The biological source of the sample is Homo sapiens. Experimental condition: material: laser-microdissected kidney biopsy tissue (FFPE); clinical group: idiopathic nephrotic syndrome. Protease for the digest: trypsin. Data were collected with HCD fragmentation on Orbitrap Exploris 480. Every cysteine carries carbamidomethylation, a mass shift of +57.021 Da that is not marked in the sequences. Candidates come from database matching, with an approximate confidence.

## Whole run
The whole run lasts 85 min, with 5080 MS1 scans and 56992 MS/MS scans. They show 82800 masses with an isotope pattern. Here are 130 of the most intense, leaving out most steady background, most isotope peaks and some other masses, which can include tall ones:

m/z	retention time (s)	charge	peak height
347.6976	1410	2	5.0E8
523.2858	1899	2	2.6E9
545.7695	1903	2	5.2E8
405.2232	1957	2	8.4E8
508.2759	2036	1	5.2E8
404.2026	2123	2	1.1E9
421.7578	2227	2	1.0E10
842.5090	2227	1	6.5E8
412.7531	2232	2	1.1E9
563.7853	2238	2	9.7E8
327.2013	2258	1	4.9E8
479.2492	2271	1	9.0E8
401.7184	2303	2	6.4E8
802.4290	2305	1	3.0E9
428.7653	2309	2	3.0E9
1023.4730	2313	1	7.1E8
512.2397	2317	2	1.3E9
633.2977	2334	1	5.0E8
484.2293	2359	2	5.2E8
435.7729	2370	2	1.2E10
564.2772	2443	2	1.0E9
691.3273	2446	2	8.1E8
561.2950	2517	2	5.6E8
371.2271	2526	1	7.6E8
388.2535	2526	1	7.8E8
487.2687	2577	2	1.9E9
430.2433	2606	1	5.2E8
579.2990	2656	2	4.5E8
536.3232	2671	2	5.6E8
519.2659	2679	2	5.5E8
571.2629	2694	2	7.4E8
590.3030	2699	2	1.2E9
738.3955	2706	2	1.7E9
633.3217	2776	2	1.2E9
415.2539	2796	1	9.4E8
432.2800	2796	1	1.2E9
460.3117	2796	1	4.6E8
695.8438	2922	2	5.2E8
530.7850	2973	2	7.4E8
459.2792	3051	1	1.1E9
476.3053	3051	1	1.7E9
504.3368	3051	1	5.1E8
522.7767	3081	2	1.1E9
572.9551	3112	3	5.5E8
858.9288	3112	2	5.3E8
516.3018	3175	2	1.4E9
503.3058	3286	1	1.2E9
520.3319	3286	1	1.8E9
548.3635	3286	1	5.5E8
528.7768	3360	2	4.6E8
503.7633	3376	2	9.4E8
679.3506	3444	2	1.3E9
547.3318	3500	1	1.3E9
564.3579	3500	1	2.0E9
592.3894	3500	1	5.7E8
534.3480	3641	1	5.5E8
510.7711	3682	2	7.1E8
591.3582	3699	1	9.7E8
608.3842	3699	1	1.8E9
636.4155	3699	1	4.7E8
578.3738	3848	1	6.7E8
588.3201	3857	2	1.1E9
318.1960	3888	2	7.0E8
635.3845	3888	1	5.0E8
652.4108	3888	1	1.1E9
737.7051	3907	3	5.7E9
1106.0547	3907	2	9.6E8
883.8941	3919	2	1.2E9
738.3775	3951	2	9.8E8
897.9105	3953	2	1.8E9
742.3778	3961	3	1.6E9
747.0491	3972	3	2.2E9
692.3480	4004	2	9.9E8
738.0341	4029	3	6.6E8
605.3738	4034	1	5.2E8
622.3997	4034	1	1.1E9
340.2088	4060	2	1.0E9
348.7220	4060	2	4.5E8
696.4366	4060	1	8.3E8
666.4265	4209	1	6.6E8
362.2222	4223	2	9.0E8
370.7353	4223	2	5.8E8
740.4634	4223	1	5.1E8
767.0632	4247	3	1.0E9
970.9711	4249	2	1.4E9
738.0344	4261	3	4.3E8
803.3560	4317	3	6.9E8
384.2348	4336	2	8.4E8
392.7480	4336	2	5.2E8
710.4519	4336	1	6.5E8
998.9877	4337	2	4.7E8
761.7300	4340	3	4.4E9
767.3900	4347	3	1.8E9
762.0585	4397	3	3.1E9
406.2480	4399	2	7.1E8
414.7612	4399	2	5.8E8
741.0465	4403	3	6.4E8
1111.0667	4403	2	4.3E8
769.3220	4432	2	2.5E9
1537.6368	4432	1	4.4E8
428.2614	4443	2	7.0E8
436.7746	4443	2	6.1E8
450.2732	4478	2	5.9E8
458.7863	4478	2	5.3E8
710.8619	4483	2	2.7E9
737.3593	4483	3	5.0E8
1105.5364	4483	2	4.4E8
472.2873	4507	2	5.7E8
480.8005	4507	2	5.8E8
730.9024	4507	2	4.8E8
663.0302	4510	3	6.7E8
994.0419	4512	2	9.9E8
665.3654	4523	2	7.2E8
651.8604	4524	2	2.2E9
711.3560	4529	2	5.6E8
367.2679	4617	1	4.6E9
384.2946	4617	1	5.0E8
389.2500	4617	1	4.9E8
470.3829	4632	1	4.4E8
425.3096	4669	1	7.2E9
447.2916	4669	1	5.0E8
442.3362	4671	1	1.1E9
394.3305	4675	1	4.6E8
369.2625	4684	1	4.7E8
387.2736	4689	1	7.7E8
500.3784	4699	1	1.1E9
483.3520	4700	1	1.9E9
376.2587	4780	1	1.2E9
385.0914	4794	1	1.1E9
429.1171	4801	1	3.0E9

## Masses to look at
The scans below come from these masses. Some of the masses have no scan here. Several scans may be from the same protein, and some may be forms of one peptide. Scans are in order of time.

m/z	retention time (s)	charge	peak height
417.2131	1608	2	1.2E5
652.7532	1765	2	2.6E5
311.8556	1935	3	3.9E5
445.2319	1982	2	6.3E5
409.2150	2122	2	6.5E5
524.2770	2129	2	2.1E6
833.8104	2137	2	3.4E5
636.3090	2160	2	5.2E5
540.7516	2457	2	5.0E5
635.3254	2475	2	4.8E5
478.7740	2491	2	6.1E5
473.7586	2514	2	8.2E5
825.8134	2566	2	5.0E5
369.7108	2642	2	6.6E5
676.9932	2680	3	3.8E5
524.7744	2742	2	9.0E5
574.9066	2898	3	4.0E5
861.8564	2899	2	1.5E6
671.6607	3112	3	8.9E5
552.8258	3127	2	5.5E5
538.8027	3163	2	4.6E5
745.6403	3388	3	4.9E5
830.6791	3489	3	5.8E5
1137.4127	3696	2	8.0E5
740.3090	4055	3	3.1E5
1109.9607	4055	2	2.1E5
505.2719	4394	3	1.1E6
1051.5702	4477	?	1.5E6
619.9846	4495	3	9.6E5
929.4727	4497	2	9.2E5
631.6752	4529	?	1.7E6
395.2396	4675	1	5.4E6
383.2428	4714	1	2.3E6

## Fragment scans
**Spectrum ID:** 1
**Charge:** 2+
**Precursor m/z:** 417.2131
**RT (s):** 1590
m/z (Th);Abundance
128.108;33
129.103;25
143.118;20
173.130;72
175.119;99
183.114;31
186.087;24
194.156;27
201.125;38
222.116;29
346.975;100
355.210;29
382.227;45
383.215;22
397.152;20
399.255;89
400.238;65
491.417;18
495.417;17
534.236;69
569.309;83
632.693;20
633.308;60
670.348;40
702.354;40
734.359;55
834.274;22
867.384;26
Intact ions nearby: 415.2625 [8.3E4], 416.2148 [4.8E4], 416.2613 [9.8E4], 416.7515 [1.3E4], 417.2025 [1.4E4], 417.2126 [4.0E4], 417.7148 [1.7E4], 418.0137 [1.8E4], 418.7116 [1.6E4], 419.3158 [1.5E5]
Ion assignments: 175.119 -> y1, 534.236 -> y4, 633.308 -> y5, 734.359 -> y6, 201.125 -> b2, 355.210 -> y3-64, 569.309 -> y5-64, 183.114 -> b2-18, 173.130 -> a2
Best hit: VTVDM(ox)PR [secure, 98%]

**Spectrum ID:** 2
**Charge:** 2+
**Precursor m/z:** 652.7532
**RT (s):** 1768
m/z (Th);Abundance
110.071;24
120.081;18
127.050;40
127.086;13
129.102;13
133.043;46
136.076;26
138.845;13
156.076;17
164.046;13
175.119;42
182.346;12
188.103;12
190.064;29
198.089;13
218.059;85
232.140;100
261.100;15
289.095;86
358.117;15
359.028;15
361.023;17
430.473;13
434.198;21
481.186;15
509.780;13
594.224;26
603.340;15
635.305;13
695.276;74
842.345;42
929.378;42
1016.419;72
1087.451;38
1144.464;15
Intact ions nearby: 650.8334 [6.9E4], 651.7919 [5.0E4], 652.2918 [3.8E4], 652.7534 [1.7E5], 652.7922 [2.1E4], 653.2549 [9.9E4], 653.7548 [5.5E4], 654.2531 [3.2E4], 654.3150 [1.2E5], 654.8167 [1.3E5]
Ion assignments: 175.119 -> y1, 232.140 -> y2, 434.198 -> y4, 594.224 -> y5, 695.276 -> y6, 842.345 -> y7, 929.378 -> y8, 1016.419 -> y9, 1087.451 -> y10, 1144.464 -> y11, 218.059 -> b2, 289.095 -> b3, 358.117 -> b4-18, 133.043 -> a1, 190.064 -> a2, 261.100 -> a3, 120.081 -> imm(F)
Best hit: CGASSFTCSN(deam)GR [secure, 99%]

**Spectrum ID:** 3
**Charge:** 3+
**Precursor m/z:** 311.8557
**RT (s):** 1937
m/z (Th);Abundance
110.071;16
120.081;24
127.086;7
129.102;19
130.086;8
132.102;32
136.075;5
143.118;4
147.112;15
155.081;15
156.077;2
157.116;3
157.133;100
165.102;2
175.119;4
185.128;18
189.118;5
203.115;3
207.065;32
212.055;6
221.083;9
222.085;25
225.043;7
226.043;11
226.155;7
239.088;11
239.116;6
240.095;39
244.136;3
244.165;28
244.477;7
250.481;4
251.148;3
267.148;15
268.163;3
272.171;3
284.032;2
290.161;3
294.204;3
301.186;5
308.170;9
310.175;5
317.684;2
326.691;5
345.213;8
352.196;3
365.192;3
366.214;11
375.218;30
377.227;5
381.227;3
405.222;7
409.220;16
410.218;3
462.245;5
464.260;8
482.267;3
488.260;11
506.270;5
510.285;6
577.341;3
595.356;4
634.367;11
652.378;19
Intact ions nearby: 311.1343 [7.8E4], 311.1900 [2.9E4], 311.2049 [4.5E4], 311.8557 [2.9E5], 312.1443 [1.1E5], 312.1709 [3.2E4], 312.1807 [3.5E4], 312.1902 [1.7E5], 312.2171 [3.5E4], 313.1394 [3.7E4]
Ion assignments: 147.112 -> y1, 244.165 -> y2, 345.213 -> y3, 482.267 -> y4, 595.356 -> y5, 652.378 -> y6, 326.691 -> y6(2+), 375.218 -> y7(2+), 250.481 -> y7(3+), 185.128 -> b2, 129.102 -> y1-18, 130.086 -> y1-17, 226.155 -> y2-18, 464.260 -> y4-18, 577.341 -> y5-18, 634.367 -> y6-18, 317.684 -> y6-18(2+), 366.214 -> y7-18(2+), 157.133 -> a2, 127.086 -> internal PG-28, 155.081 -> internal PG, 239.116 -> internal HT, 251.148 -> internal LH, 268.163 -> internal LPG, 308.170 -> internal GLH, 352.196 -> internal LHT, 405.222 -> internal PGLH, 409.220 -> internal GLHT, 506.270 -> internal PGLHT, 110.071 -> imm(H)
Best hit: ALPGLHTPK [secure, 99%]

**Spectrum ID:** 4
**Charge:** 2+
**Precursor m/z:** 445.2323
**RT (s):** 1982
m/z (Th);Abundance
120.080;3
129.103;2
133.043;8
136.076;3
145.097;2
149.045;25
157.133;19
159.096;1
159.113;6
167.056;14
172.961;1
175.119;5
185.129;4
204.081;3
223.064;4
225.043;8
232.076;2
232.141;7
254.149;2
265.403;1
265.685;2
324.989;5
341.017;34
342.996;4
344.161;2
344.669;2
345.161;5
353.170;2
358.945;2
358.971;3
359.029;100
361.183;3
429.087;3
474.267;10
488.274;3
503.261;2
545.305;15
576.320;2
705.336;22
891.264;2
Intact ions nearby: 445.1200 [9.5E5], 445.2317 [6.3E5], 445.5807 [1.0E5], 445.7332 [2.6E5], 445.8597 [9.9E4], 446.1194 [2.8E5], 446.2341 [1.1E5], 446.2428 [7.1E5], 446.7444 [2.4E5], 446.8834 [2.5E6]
Ion assignments: 175.119 -> y1, 232.141 -> y2, 361.183 -> y3, 474.267 -> y4, 545.305 -> y5, 705.336 -> y6, 353.170 -> y6(2+), 185.129 -> b2, 345.161 -> b3, 344.161 -> y3-17, 157.133 -> a2, 133.043 -> imm(C(cam))
Best hit: ALCALEGR [secure, 99%]

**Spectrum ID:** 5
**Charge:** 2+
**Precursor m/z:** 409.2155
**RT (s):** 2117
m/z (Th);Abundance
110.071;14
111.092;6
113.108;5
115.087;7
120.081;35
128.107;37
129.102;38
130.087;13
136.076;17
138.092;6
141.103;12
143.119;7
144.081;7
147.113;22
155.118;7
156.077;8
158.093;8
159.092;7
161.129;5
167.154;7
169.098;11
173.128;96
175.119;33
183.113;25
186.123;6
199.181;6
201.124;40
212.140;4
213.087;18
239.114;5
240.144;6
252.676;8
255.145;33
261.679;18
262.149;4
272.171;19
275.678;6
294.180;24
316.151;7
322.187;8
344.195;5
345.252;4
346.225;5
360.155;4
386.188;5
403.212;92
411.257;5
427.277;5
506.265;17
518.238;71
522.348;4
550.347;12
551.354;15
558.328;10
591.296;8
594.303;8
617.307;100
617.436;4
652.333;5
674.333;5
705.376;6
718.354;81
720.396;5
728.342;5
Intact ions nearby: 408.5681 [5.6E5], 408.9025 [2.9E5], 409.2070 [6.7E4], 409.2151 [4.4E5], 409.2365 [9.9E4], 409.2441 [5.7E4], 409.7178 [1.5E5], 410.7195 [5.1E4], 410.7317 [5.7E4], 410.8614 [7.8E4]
Compared with scan 1, the neutral mass is about 16.00 Da lighter. Shared peaks include that scan's b2 and y1. Moved by the same mass: scan 1's y4 to 518.238, y5 to 617.307, y6 to 718.354.
Ion assignments: 175.119 -> y1, 272.171 -> y2, 403.212 -> y3, 518.238 -> y4, 617.307 -> y5, 718.354 -> y6, 201.124 -> b2, 158.093 -> y1-17, 255.145 -> y2-17, 386.188 -> y3-17, 183.113 -> b2-18, 173.128 -> a2, 316.151 -> internal TVD
Best hit: VTVDMPR [secure, 99%]

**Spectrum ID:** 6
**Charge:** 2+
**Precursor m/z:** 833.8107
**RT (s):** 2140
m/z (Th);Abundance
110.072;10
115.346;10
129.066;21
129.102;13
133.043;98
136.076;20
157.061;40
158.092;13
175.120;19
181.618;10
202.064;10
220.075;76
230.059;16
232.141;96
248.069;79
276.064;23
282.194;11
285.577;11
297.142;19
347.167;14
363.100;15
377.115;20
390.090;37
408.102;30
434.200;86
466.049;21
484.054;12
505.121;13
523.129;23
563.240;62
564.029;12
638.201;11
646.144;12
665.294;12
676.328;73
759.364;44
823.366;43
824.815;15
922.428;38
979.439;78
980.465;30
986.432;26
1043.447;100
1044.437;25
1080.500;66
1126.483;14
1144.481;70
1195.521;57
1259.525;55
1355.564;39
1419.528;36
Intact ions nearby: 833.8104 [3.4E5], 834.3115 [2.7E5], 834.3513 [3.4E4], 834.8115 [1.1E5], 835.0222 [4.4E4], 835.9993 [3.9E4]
Ion assignments: 175.120 -> y1, 232.141 -> y2, 347.167 -> y3, 434.200 -> y4, 563.240 -> y5, 676.328 -> y6, 823.366 -> y7, 986.432 -> y8, 1043.447 -> y9, 1259.525 -> y11, 248.069 -> b2, 408.102 -> b3, 523.129 -> b4, 158.092 -> y1-17, 759.364 -> y7-64, 922.428 -> y8-64, 1080.500 -> y10-64, 1126.483 -> y10-18, 1195.521 -> y11-64, 1355.564 -> y12-64, 230.059 -> b2-18, 390.090 -> b3-18, 505.121 -> b4-18, 133.043 -> a1, 220.075 -> a2, 824.815 -> p-18(2+), 276.064 -> internal CD, 363.100 -> internal SCD, 377.115 -> internal CDT, 136.076 -> imm(Y)
Best hit: CSCDTGYM(ox)LESDGR [secure, 99%]

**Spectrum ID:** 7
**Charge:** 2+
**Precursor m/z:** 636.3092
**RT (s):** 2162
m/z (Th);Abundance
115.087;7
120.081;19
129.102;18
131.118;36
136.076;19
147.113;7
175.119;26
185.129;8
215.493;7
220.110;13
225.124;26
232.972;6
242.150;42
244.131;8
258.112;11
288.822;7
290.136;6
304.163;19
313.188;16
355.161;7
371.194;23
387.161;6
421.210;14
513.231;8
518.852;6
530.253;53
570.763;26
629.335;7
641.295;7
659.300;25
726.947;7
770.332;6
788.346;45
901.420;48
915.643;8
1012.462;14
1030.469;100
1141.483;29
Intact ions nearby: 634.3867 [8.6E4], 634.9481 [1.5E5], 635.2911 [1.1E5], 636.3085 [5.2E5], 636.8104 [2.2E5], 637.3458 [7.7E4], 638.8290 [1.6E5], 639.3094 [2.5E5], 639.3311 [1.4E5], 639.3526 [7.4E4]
Ion assignments: 175.119 -> y1, 304.163 -> y2, 530.253 -> y4, 659.300 -> y5, 788.346 -> y6, 901.420 -> y7, 1030.469 -> y8, 242.150 -> b2, 371.194 -> b3, 513.231 -> y4-17, 641.295 -> y5-18, 770.332 -> y6-18, 1012.462 -> y8-18, 1141.483 -> y9-17, 570.763 -> y9-18(2+), 225.124 -> b2-17
Best hit: IQELEEPEER [secure, 99%]

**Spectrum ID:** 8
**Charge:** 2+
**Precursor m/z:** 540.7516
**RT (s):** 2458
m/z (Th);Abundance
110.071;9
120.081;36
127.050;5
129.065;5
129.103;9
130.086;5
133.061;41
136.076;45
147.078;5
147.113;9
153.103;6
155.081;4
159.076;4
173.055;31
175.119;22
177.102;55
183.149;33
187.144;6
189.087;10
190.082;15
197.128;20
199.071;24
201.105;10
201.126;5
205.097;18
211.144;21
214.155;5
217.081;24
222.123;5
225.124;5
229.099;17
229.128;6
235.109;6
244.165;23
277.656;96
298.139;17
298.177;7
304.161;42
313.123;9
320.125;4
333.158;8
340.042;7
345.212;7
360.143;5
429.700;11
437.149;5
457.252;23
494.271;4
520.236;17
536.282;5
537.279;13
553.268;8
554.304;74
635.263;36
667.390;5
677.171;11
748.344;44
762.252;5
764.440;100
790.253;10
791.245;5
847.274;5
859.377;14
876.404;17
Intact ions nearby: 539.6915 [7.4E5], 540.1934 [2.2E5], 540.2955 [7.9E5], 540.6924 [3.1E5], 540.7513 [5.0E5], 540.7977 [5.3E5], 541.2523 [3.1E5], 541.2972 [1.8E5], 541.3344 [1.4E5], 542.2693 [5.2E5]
Ion assignments: 175.119 -> y1, 304.161 -> y2, 520.236 -> y4, 635.263 -> y5, 748.344 -> y6, 876.404 -> y7, 205.097 -> b2, 333.158 -> b3, 859.377 -> y7-17, 429.700 -> y7-18(2+), 177.102 -> a2, 120.081 -> imm(F)
Best hit: GFQLDTDER [secure, 99%]

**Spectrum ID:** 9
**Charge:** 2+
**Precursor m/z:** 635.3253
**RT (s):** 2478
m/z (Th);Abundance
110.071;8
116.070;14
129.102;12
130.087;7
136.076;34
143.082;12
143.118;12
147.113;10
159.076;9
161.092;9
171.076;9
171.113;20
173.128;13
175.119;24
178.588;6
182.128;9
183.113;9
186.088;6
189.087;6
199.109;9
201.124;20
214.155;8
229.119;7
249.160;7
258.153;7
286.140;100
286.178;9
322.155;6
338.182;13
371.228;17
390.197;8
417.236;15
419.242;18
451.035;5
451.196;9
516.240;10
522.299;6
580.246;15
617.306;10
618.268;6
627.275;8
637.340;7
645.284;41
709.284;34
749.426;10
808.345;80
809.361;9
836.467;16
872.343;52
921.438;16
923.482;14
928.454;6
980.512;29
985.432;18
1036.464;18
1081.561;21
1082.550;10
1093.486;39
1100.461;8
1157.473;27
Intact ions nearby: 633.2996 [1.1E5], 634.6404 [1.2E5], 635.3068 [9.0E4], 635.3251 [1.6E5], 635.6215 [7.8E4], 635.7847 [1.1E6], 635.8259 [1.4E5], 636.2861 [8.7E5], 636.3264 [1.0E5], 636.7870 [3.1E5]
Ion assignments: 175.119 -> y1, 338.182 -> y2, 522.299 -> y4, 749.426 -> y6, 836.467 -> y7, 923.482 -> y8, 980.512 -> y9, 1081.561 -> y10, 189.087 -> b2, 171.076 -> b2-18, 161.092 -> a2, 136.076 -> imm(Y)
Best hit: STTGSSLNAIYR [secure, 99%]

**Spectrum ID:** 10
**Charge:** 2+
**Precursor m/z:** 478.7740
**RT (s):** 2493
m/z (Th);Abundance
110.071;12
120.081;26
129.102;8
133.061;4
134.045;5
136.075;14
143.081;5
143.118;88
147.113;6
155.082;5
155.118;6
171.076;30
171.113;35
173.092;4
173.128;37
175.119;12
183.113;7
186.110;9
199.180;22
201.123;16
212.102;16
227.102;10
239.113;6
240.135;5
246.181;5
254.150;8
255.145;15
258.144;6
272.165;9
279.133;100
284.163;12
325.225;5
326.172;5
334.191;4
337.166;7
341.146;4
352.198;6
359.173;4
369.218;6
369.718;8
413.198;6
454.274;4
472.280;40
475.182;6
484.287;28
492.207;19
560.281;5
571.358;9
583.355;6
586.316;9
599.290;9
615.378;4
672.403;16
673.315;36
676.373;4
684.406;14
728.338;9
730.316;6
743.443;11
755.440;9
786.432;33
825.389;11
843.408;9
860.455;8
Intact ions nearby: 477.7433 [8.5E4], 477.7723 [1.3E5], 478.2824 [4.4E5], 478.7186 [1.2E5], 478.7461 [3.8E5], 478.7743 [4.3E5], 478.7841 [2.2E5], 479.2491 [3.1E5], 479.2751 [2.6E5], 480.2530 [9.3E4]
Ion assignments: 147.113 -> y1, 246.181 -> y2, 472.280 -> y4, 586.316 -> y5, 786.432 -> y7, 171.113 -> b2, 258.144 -> b3, 129.102 -> y1-18, 454.274 -> y4-18, 240.135 -> b3-18, 143.118 -> a2, 326.172 -> internal PEV, 341.146 -> internal NPE
Best hit: GISLNPEVK [secure, 99%]

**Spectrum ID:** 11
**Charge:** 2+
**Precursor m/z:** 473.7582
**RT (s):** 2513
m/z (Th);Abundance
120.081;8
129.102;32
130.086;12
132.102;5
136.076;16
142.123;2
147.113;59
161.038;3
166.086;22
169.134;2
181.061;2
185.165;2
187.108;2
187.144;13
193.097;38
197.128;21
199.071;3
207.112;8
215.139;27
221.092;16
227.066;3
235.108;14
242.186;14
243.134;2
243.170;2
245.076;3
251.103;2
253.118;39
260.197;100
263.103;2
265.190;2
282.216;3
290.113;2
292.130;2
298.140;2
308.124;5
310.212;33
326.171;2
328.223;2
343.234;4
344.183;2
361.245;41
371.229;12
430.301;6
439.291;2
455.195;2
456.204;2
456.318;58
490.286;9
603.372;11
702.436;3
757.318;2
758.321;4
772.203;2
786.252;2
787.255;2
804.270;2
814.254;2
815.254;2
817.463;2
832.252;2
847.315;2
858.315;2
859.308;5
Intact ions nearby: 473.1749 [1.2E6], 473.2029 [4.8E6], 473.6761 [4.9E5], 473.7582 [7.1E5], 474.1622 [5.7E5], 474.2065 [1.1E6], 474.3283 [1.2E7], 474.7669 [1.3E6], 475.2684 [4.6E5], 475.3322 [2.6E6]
Ion assignments: 147.113 -> y1, 260.197 -> y2, 361.245 -> y3, 490.286 -> y4, 603.372 -> y5, 702.436 -> y6, 817.463 -> y7, 245.076 -> b2, 129.102 -> y1-18, 130.086 -> y1-17, 242.186 -> y2-18, 243.170 -> y2-17, 343.234 -> y3-18, 227.066 -> b2-18, 326.171 -> internal IET-18, 344.183 -> internal IET
Best hit: EDVIETIK [secure, 99%]

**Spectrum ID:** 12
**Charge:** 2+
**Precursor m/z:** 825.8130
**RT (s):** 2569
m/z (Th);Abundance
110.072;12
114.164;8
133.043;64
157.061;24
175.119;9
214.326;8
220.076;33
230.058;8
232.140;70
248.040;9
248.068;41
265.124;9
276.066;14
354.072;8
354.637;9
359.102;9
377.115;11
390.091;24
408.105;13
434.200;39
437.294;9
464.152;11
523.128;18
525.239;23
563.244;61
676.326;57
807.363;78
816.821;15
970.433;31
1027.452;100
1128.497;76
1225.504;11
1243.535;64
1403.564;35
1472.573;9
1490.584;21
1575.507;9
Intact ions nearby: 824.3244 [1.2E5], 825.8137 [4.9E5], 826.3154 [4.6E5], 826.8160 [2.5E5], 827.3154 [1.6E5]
Compared with scan 6, this peptide measures about 16.00 Da lighter. Shared peaks include scan 6's b2, b3, b4, y1, y2, y4, y5 and y6. Moved by the same mass: scan 6's y7 to 807.363, y8 to 970.433, y9 to 1027.452, y11 to 1243.535.
Ion assignments: 175.119 -> y1, 232.140 -> y2, 434.200 -> y4, 563.244 -> y5, 676.326 -> y6, 807.363 -> y7, 970.433 -> y8, 1027.452 -> y9, 1128.497 -> y10, 1243.535 -> y11, 1403.564 -> y12, 1490.584 -> y13, 248.068 -> b2, 408.105 -> b3, 523.128 -> b4, 1225.504 -> y11-18, 1472.573 -> y13-18, 230.058 -> b2-18, 390.091 -> b3-18, 133.043 -> a1, 220.076 -> a2, 816.821 -> p-18(2+), 276.066 -> internal CD, 359.102 -> internal CDT-18, 377.115 -> internal CDT
Best hit: CSCDTGYMLESDGR [secure, 99%]

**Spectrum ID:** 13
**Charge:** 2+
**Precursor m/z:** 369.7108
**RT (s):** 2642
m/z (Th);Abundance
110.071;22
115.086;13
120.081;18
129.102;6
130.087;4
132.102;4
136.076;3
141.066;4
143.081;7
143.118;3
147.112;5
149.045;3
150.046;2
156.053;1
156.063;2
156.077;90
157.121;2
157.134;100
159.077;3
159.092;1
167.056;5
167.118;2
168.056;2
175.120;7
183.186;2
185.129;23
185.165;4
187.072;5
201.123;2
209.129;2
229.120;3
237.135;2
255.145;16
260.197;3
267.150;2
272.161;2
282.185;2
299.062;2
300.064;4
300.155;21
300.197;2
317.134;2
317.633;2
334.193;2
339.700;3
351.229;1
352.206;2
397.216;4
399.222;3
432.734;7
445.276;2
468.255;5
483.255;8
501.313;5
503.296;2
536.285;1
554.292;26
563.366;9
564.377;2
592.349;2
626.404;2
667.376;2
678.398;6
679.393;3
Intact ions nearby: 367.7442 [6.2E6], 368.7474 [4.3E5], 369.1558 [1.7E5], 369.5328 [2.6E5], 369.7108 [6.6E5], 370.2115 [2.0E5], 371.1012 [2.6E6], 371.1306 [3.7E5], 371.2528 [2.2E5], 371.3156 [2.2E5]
Ion assignments: 156.077 -> y1, 255.145 -> y2, 483.255 -> y4, 554.292 -> y5, 667.376 -> y6, 334.193 -> y6(2+), 185.129 -> b2, 237.135 -> y2-18, 536.285 -> y5-18, 167.118 -> b2-18, 157.134 -> a2, 159.077 -> internal AD-28, 187.072 -> internal AD, 201.123 -> internal DL-28, 229.120 -> internal DL, 300.155 -> internal LAD, 399.222 -> internal ADLV, 110.071 -> imm(H)
Best hit: ALADLVH [probable, 95%]

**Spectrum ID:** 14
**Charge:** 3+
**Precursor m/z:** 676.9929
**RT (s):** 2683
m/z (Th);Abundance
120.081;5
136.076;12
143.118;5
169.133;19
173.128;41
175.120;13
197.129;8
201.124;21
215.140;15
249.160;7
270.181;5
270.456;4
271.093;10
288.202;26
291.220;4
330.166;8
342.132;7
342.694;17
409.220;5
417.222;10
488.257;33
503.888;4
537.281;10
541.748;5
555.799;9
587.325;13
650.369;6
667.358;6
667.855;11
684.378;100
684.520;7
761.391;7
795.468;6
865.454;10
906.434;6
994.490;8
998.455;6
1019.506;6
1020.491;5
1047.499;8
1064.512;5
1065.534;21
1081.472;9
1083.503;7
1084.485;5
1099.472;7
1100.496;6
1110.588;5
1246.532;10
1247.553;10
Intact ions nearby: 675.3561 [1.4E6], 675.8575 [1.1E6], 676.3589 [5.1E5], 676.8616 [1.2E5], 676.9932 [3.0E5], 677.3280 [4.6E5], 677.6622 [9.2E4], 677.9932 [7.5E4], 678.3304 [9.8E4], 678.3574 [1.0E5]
Ion assignments: 175.120 -> y1, 417.222 -> y4, 488.257 -> y5, 587.325 -> y6, 684.378 -> y7, 342.694 -> y7(2+), 201.124 -> b2, 330.166 -> b3, 998.455 -> b9, 1246.532 -> b11, 667.358 -> y7-17, 1081.472 -> b10-18, 173.128 -> a2, 169.133 -> internal VP-28, 197.129 -> internal VP
Best hit: SLELSDHSETM(ox)VPVAGQGR [secure, 99%]

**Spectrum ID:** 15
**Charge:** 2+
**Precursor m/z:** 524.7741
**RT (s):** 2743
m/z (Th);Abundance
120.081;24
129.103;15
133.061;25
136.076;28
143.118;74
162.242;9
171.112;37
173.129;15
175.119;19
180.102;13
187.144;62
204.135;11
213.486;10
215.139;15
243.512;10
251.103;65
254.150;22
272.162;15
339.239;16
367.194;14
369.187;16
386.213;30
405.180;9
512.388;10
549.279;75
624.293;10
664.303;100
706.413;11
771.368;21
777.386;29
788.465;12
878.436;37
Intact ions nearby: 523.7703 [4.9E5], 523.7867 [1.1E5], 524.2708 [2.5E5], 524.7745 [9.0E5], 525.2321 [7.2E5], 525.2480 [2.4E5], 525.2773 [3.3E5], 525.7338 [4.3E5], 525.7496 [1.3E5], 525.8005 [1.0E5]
Ion assignments: 175.119 -> y1, 386.213 -> y3, 549.279 -> y4, 664.303 -> y5, 777.386 -> y6, 878.436 -> y7, 171.112 -> b2, 272.162 -> b3, 369.187 -> y3-17, 254.150 -> b3-18, 143.118 -> a2, 187.144 -> internal LT-28, 215.139 -> internal LT, 136.076 -> imm(Y)
Best hit: GLTIDYPNR [secure, 99%]

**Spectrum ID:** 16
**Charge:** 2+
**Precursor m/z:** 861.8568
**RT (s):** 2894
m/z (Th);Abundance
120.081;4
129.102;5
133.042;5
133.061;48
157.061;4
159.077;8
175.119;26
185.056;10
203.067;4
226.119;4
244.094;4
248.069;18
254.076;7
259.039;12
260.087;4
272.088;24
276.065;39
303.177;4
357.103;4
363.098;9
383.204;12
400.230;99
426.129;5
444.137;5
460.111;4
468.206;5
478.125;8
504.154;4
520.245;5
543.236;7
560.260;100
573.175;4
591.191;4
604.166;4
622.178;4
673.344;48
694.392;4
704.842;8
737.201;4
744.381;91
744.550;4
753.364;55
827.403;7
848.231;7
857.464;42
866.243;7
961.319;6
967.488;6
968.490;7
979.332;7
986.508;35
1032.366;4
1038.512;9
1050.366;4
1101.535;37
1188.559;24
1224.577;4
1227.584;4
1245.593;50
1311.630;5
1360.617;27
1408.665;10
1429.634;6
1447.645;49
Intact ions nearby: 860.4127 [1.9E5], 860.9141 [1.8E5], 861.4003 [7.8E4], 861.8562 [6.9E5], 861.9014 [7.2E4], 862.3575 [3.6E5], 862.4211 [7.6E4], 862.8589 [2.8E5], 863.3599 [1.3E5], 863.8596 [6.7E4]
Ion assignments: 175.119 -> y1, 303.177 -> y2, 400.230 -> y3, 560.260 -> y4, 673.344 -> y5, 744.381 -> y6, 857.464 -> y7, 986.508 -> y8, 1101.535 -> y9, 1188.559 -> y10, 1245.593 -> y11, 1360.617 -> y12, 1447.645 -> y13, 276.065 -> b2, 363.098 -> b3, 478.125 -> b4, 622.178 -> b6, 737.201 -> b7, 866.243 -> b8, 979.332 -> b9, 1050.366 -> b10, 383.204 -> y3-17, 543.236 -> y4-17, 968.490 -> y8-18, 1227.584 -> y11-18, 1429.634 -> y13-18, 460.111 -> b4-18, 604.166 -> b6-18, 848.231 -> b8-18, 961.319 -> b9-18, 248.069 -> a2, 185.056 -> internal SD-18, 203.067 -> internal SD, 226.119 -> internal PQ, 260.087 -> internal SDG, 133.042 -> imm(C(cam))
Best hit: DCSDGSDELALCPQR [secure, 99%]

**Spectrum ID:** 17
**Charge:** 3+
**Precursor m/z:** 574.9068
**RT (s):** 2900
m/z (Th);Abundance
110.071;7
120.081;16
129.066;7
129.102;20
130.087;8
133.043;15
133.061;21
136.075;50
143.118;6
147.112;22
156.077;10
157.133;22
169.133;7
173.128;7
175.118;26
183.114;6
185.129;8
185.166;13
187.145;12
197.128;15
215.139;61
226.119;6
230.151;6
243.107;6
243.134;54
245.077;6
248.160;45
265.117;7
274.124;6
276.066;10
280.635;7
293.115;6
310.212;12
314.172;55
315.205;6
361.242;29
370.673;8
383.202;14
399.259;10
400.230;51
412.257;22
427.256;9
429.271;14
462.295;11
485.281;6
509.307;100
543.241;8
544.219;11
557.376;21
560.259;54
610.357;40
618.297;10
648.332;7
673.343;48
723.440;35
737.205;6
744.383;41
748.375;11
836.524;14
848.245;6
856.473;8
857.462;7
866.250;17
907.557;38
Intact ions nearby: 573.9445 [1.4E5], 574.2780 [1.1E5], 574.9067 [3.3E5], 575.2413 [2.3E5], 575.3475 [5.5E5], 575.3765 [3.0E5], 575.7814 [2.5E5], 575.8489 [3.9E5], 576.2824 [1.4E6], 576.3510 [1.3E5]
The same neutral mass as scan 16, in a different charge state and at about the same time. Shared peaks include that scan's b7, b8, y1, y3, y4, y5, y6 and y7.
Ion assignments: 175.118 -> y1, 400.230 -> y3, 560.259 -> y4, 280.635 -> y4(2+), 673.343 -> y5, 744.383 -> y6, 857.462 -> y7, 276.066 -> b2, 737.205 -> b7, 866.250 -> b8, 383.202 -> y3-17, 543.241 -> y4-17, 848.245 -> b8-18, 133.043 -> imm(C(cam))
Best hit: DCSDGSDELALCPQR [secure, 99%]
Likely interfering peptide: LEAIITPPPAK (2+), giving 147.112 -> y1, 243.134 -> b2, 314.172 -> b3, 315.205 -> y3, 412.257 -> y4, 427.256 -> b4, 509.307 -> y5, 610.357 -> y6, 723.440 -> y7, 836.524 -> y8, 907.557 -> y9

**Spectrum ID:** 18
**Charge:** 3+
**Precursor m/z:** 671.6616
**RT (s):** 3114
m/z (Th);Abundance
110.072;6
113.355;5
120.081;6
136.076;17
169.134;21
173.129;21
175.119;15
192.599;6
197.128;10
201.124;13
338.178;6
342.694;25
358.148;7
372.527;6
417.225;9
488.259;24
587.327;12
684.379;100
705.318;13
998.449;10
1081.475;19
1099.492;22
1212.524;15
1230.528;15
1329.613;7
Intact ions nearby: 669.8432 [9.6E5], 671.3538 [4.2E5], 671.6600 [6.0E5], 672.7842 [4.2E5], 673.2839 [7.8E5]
Compared with scan 14, the neutral mass is about 15.99 Da lighter. Recurring here: scan 14's b2, b9, y1, y4, y5, y6, y7 and y7(2+). Moved by the same mass: scan 14's b11 to 1230.528.
Ion assignments: 175.119 -> y1, 417.225 -> y4, 488.259 -> y5, 587.327 -> y6, 684.379 -> y7, 342.694 -> y7(2+), 201.124 -> b2, 998.449 -> b9, 1099.492 -> b10, 1230.528 -> b11, 1329.613 -> b12, 1081.475 -> b10-18, 1212.524 -> b11-18, 173.129 -> a2, 169.134 -> internal VP-28, 197.128 -> internal VP, 110.072 -> imm(H)
Best hit: SLELSDHSETMVPVAGQGR [secure, 99%]

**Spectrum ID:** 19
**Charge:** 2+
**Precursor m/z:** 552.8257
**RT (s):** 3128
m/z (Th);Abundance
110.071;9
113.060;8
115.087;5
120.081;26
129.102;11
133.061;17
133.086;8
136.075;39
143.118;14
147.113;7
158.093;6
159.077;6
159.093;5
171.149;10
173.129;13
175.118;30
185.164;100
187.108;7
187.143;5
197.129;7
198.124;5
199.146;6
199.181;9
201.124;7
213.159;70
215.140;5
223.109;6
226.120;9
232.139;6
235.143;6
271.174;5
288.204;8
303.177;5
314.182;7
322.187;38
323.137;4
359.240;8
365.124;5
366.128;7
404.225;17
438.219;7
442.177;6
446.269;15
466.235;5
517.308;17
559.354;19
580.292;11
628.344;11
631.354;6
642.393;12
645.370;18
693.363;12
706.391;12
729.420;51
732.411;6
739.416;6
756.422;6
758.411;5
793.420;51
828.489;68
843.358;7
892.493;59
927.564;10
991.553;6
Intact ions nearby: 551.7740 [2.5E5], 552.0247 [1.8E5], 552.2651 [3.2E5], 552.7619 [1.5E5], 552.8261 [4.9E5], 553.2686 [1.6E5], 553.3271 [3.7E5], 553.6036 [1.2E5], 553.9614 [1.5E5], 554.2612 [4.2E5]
Ion assignments: 175.118 -> y1, 288.204 -> y2, 359.240 -> y3, 446.269 -> y4, 559.354 -> y5, 706.391 -> y6, 793.420 -> y7, 892.493 -> y8, 991.553 -> y9, 213.159 -> b2, 158.093 -> y1-17, 271.174 -> y2-17, 642.393 -> y6-64, 729.420 -> y7-64, 828.489 -> y8-64, 927.564 -> y9-64, 185.164 -> a2
Best hit: IVVSM(ox)LSAIR [secure, 99%]

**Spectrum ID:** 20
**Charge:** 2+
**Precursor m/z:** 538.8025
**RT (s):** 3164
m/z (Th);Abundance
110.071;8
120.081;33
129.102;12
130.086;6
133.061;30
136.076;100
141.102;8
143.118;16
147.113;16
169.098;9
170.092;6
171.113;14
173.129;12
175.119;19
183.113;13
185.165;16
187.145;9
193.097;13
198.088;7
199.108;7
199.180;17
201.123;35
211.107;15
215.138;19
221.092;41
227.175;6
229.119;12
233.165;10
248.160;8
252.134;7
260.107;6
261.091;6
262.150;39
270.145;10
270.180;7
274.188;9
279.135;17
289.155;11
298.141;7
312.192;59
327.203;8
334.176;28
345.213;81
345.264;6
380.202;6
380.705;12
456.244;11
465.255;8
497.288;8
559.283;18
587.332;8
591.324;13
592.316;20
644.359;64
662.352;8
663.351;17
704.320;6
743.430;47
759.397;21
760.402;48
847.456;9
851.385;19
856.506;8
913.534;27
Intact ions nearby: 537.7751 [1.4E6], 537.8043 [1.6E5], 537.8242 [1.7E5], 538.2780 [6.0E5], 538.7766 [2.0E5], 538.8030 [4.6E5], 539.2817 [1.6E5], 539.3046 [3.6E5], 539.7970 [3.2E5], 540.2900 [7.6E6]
Ion assignments: 147.113 -> y1, 248.160 -> y2, 345.213 -> y3, 644.359 -> y6, 743.430 -> y7, 856.506 -> y8, 913.534 -> y9, 221.092 -> b2, 334.176 -> b3, 129.102 -> y1-18, 130.086 -> y1-17, 327.203 -> y3-18, 456.244 -> y4-18, 193.097 -> a2, 270.180 -> internal GLV, 136.076 -> imm(Y)
Best hit: YGLVGLEPTK [secure, 99%]

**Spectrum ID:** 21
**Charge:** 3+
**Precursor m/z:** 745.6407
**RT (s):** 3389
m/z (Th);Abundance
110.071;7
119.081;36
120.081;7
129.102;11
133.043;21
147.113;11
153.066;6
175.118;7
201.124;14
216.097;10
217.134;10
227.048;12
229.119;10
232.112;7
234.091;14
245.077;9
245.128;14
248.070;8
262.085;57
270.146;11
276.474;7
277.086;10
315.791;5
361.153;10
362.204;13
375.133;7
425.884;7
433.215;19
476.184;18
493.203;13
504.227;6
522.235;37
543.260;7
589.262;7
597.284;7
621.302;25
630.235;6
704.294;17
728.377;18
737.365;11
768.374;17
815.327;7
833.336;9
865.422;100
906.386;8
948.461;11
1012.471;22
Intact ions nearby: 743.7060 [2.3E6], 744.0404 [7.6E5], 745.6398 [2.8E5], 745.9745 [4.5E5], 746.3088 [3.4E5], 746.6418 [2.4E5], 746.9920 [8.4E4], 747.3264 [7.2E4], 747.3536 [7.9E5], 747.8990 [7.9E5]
Ion assignments: 147.113 -> y1, 362.204 -> y3, 522.235 -> y4, 621.302 -> y5, 768.374 -> y6, 865.422 -> y7, 433.215 -> y7(2+), 1012.471 -> y8, 262.085 -> b2, 361.153 -> b3, 476.184 -> b4, 589.262 -> b5, 704.294 -> b6, 833.336 -> b7, 129.102 -> y1-18, 504.227 -> y4-18, 948.461 -> y8-64, 815.327 -> b7-18, 234.091 -> a2, 201.124 -> internal DI-28, 216.097 -> internal SQ, 217.134 -> internal PF-28, 229.119 -> internal DI, 245.077 -> internal DE, 245.128 -> internal PF, 248.070 -> internal CS, 277.086 -> internal EM(ox), 375.133 -> internal CVD, 120.081 -> imm(F), 133.043 -> imm(C(cam))
Best hit: TCVDIDECTEM(ox)PFVCSQK [secure, 99%]

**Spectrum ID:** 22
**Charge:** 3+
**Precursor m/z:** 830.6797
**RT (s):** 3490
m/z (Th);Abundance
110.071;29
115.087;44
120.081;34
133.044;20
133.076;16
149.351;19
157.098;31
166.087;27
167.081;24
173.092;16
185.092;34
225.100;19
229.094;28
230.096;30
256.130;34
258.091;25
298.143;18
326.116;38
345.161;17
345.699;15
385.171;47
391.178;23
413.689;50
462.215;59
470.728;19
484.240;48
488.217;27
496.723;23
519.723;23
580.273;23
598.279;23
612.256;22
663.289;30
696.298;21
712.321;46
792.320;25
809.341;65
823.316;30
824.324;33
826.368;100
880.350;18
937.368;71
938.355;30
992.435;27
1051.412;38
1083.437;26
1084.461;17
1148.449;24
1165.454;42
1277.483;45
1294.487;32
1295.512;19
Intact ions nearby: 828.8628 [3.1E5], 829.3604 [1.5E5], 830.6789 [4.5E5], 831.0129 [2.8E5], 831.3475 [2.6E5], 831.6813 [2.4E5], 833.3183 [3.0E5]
Ion assignments: 166.087 -> y1, 326.116 -> y2, 663.289 -> y5, 823.316 -> y6, 880.350 -> y7, 937.368 -> y8, 1051.412 -> y9, 1165.454 -> y10, 1294.487 -> y11, 185.092 -> b2, 256.130 -> b3, 385.171 -> b4, 484.240 -> b5, 598.279 -> b6, 712.321 -> b7, 826.368 -> b8, 1083.437 -> b10, 1277.483 -> y11-17, 824.324 -> y14-17(2+), 938.355 -> y16-17(2+), 167.081 -> b2-18, 580.273 -> b6-18, 809.341 -> b8-17, 157.098 -> a2, 225.100 -> internal SH, 229.094 -> internal NN, 230.096 -> internal PC-28, 258.091 -> internal PC, 110.071 -> imm(H), 120.081 -> imm(F), 133.044 -> imm(C(cam))
Best hit: SPAEVNNNPCLENNGGCSHLCF [secure, 98%]

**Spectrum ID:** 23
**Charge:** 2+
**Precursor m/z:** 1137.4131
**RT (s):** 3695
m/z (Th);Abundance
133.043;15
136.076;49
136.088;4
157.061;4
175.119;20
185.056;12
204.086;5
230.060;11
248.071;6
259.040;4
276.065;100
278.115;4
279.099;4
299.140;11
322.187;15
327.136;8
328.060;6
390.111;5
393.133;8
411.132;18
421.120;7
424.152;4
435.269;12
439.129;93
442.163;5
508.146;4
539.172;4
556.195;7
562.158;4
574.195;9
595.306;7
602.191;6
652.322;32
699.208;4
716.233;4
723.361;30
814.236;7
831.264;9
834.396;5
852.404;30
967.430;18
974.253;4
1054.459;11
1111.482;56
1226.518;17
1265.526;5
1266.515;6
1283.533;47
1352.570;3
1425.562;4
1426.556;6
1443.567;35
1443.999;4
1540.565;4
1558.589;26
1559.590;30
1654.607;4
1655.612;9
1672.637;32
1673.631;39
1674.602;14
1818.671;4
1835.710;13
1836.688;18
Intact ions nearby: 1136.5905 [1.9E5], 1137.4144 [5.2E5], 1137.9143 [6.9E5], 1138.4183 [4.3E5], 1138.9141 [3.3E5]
Ion assignments: 175.119 -> y1, 322.187 -> y2, 435.269 -> y3, 595.306 -> y4, 652.322 -> y5, 723.361 -> y6, 852.404 -> y7, 967.430 -> y8, 1054.459 -> y9, 1111.482 -> y10, 1226.518 -> y11, 1283.533 -> y12, 1443.567 -> y13, 1558.589 -> y14, 1672.637 -> y15, 1835.710 -> y16, 276.065 -> b2, 439.129 -> b3, 602.191 -> b4, 716.233 -> b5, 831.264 -> b6, 834.396 -> y7-18, 1265.526 -> y12-18, 1266.515 -> y12-17, 1425.562 -> y13-18, 1540.565 -> y14-18, 1654.607 -> y15-18, 1655.612 -> y15-17, 1818.671 -> y16-17, 421.120 -> b3-18, 699.208 -> b5-17, 814.236 -> b6-17, 974.253 -> b7-17, 133.043 -> a1, 248.071 -> a2, 411.132 -> a3, 574.195 -> a4, 278.115 -> internal YN, 279.099 -> internal DY, 299.140 -> internal YY-28, 327.136 -> internal YY, 390.111 -> internal NDC, 442.163 -> internal DYY, 136.076 -> imm(Y), 1426.556 -> y13-18 13C, 1559.590 -> y14 13C, 1673.631 -> y15 13C
Best hit: CDYYNDCGDGSDEAGCLFR [secure, 99%]

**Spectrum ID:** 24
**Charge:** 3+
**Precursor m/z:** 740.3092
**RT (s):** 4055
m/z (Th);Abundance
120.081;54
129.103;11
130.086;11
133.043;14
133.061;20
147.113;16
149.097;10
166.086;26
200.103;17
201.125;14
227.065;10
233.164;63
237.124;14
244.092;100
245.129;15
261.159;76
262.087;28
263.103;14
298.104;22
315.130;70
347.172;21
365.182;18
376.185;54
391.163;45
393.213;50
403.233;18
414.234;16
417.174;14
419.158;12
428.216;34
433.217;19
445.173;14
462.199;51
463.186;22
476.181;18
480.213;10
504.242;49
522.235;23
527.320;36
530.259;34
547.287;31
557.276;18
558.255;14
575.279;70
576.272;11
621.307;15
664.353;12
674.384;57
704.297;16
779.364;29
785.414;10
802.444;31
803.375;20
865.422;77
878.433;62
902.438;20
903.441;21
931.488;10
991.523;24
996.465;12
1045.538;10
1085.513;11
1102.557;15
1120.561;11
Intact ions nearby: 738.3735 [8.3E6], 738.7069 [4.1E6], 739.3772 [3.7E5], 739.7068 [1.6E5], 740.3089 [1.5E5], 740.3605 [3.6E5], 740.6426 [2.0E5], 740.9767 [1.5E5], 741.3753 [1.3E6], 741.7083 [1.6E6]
Compared with scan 21, the neutral mass is about 15.99 Da lighter. Shared peaks include scan 21's b2, b4, b6, y1, y4, y5, y7 and y7(2+). Moved by the same mass: scan 21's y8 to 996.465.
Ion assignments: 147.113 -> y1, 522.235 -> y4, 621.307 -> y5, 865.422 -> y7, 433.217 -> y7(2+), 996.465 -> y8, 262.087 -> b2, 476.181 -> b4, 704.297 -> b6, 129.103 -> y1-18, 130.086 -> y1-17, 120.081 -> imm(F), 133.043 -> imm(C(cam))
Best hit: TCVDIDECTEMPFVCSQK [probable, 90%]

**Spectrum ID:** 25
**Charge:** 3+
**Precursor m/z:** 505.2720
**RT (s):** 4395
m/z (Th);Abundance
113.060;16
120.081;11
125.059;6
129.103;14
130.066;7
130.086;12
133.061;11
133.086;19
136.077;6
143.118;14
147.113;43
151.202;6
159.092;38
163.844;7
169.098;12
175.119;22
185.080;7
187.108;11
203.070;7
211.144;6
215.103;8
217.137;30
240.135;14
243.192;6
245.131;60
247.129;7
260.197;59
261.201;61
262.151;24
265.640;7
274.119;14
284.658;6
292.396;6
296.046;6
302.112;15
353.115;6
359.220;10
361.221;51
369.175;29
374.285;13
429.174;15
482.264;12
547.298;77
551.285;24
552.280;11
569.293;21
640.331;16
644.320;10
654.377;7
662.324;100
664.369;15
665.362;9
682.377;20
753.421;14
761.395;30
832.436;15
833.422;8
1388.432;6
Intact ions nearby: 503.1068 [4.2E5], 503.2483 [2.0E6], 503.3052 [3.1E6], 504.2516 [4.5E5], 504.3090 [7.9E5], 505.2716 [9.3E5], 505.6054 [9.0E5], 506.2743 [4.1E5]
Ion assignments: 175.119 -> y1, 262.151 -> y2, 361.221 -> y3, 547.298 -> y4, 662.324 -> y5, 761.395 -> y6, 832.436 -> y7, 211.144 -> b2, 482.264 -> b5, 569.293 -> b6, 682.377 -> b7, 753.421 -> b8, 265.640 -> y4-17(2+), 644.320 -> y5-18, 551.285 -> b6-18, 664.369 -> b7-18, 169.098 -> internal PA, 187.108 -> internal VS, 215.103 -> internal VD, 240.135 -> internal PAA, 274.119 -> internal DW-28, 302.112 -> internal DW, 369.175 -> internal PAAE, 159.092 -> imm(W)
Best hit: LPAAESLAVDWVSR [secure, 99%]

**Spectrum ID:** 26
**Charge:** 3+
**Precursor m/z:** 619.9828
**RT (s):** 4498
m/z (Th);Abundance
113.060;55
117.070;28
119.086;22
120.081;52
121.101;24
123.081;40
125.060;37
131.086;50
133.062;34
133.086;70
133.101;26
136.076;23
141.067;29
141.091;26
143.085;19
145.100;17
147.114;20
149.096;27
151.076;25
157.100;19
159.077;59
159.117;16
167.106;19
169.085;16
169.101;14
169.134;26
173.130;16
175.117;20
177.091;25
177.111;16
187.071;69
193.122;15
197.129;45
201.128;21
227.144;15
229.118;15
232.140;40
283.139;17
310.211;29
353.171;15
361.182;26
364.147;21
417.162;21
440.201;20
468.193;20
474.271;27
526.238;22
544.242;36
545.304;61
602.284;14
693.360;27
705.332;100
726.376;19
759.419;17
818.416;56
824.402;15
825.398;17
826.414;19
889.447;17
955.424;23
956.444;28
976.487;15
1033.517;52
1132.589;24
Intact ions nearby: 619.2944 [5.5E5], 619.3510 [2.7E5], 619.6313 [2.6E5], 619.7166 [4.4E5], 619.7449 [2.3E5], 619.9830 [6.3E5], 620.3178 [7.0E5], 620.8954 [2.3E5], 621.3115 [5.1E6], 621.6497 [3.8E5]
Relative to scan 4, the neutral mass is about 968.48 Da heavier. Shared peaks include that scan's y1, y2, y3, y4, y5, y6 and y6(2+).
Ion assignments: 175.117 -> y1, 232.140 -> y2, 361.182 -> y3, 474.271 -> y4, 545.304 -> y5, 705.332 -> y6, 353.171 -> y6(2+), 818.416 -> y7, 889.447 -> y8, 976.487 -> y9, 1033.517 -> y10, 1132.589 -> y11, 187.071 -> b2, 417.162 -> b4, 726.376 -> b7, 159.077 -> a2, 310.211 -> internal PVI
Best hit: GEETPVIVGSALCALEGR [secure, 99%]

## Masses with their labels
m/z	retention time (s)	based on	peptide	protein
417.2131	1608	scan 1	VTVDM(ox)PR	LRP2
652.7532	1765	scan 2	CGASSFTCSN(deam)GR	LRP2
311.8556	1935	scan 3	ALPGLHTPK	LRP2
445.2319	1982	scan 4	ALCALEGR	TUFM
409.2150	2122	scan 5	VTVDMPR	LRP2
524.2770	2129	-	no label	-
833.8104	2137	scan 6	CSCDTGYM(ox)LESDGR	LRP2
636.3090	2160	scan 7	IQELEEPEER	CES2
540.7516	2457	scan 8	GFQLDTDER	LRP2
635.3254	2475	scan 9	STTGSSLNAIYR	FECH
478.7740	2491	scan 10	GISLNPEVK	LRP2
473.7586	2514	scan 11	EDVIETIK	LRP2
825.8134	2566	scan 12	CSCDTGYMLESDGR	LRP2
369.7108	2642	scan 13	ALADLVH	FECH
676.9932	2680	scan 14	SLELSDHSETM(ox)VPVAGQGR	LRP2
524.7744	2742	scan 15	GLTIDYPNR	LRP2
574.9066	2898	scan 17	DCSDGSDELALCPQR	LRP2
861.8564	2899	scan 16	DCSDGSDELALCPQR	LRP2
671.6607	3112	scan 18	SLELSDHSETMVPVAGQGR	LRP2
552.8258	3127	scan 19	IVVSM(ox)LSAIR	LRP2
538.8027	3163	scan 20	YGLVGLEPTK	SPRYD4
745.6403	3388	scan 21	TCVDIDECTEM(ox)PFVCSQK	LRP2
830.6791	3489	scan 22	SPAEVNNNPCLENNGGCSHLCF	LRP2
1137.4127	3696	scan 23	CDYYNDCGDGSDEAGCLFR	LRP2
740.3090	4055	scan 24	TCVDIDECTEMPFVCSQK	LRP2
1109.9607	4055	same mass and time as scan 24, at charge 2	TCVDIDECTEMPFVCSQK	LRP2
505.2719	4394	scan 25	LPAAESLAVDWVSR	LRP2
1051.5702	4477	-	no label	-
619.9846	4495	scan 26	GEETPVIVGSALCALEGR	TUFM
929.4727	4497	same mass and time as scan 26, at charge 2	GEETPVIVGSALCALEGR	TUFM
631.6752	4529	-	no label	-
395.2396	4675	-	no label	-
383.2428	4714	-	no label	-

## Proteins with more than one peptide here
- Scans 1, 2, 3, 5, 6, 8, 10, 11, 12, 14, 15, 16, 17, 18, 19, 21, 22, 23, 24 and 25: 15 peptides of Low-density lipoprotein receptor-related protein 2 (LRP2, P98164). These scans cover residues 694-702, 1413-1426, 1602-1610, 1758-1766, 2065-2074, 2077-2095, 2187-2193, 2337-2367, 2700-2711, 2760-2778, 3149-3166, 3269-3282, 3537-3551 and 4251-4258 of its 4655 residues.
- Scans 4 and 26: 2 peptides of Elongation factor Tu, mitochondrial (TUFM, P49411). These scans cover residues 213-230 of its 455 residues.
- Scans 9 and 13: 2 peptides of Ferrochelatase, mitochondrial (FECH, P22830). These scans cover residues 197-208 and 380-386 of its 423 residues.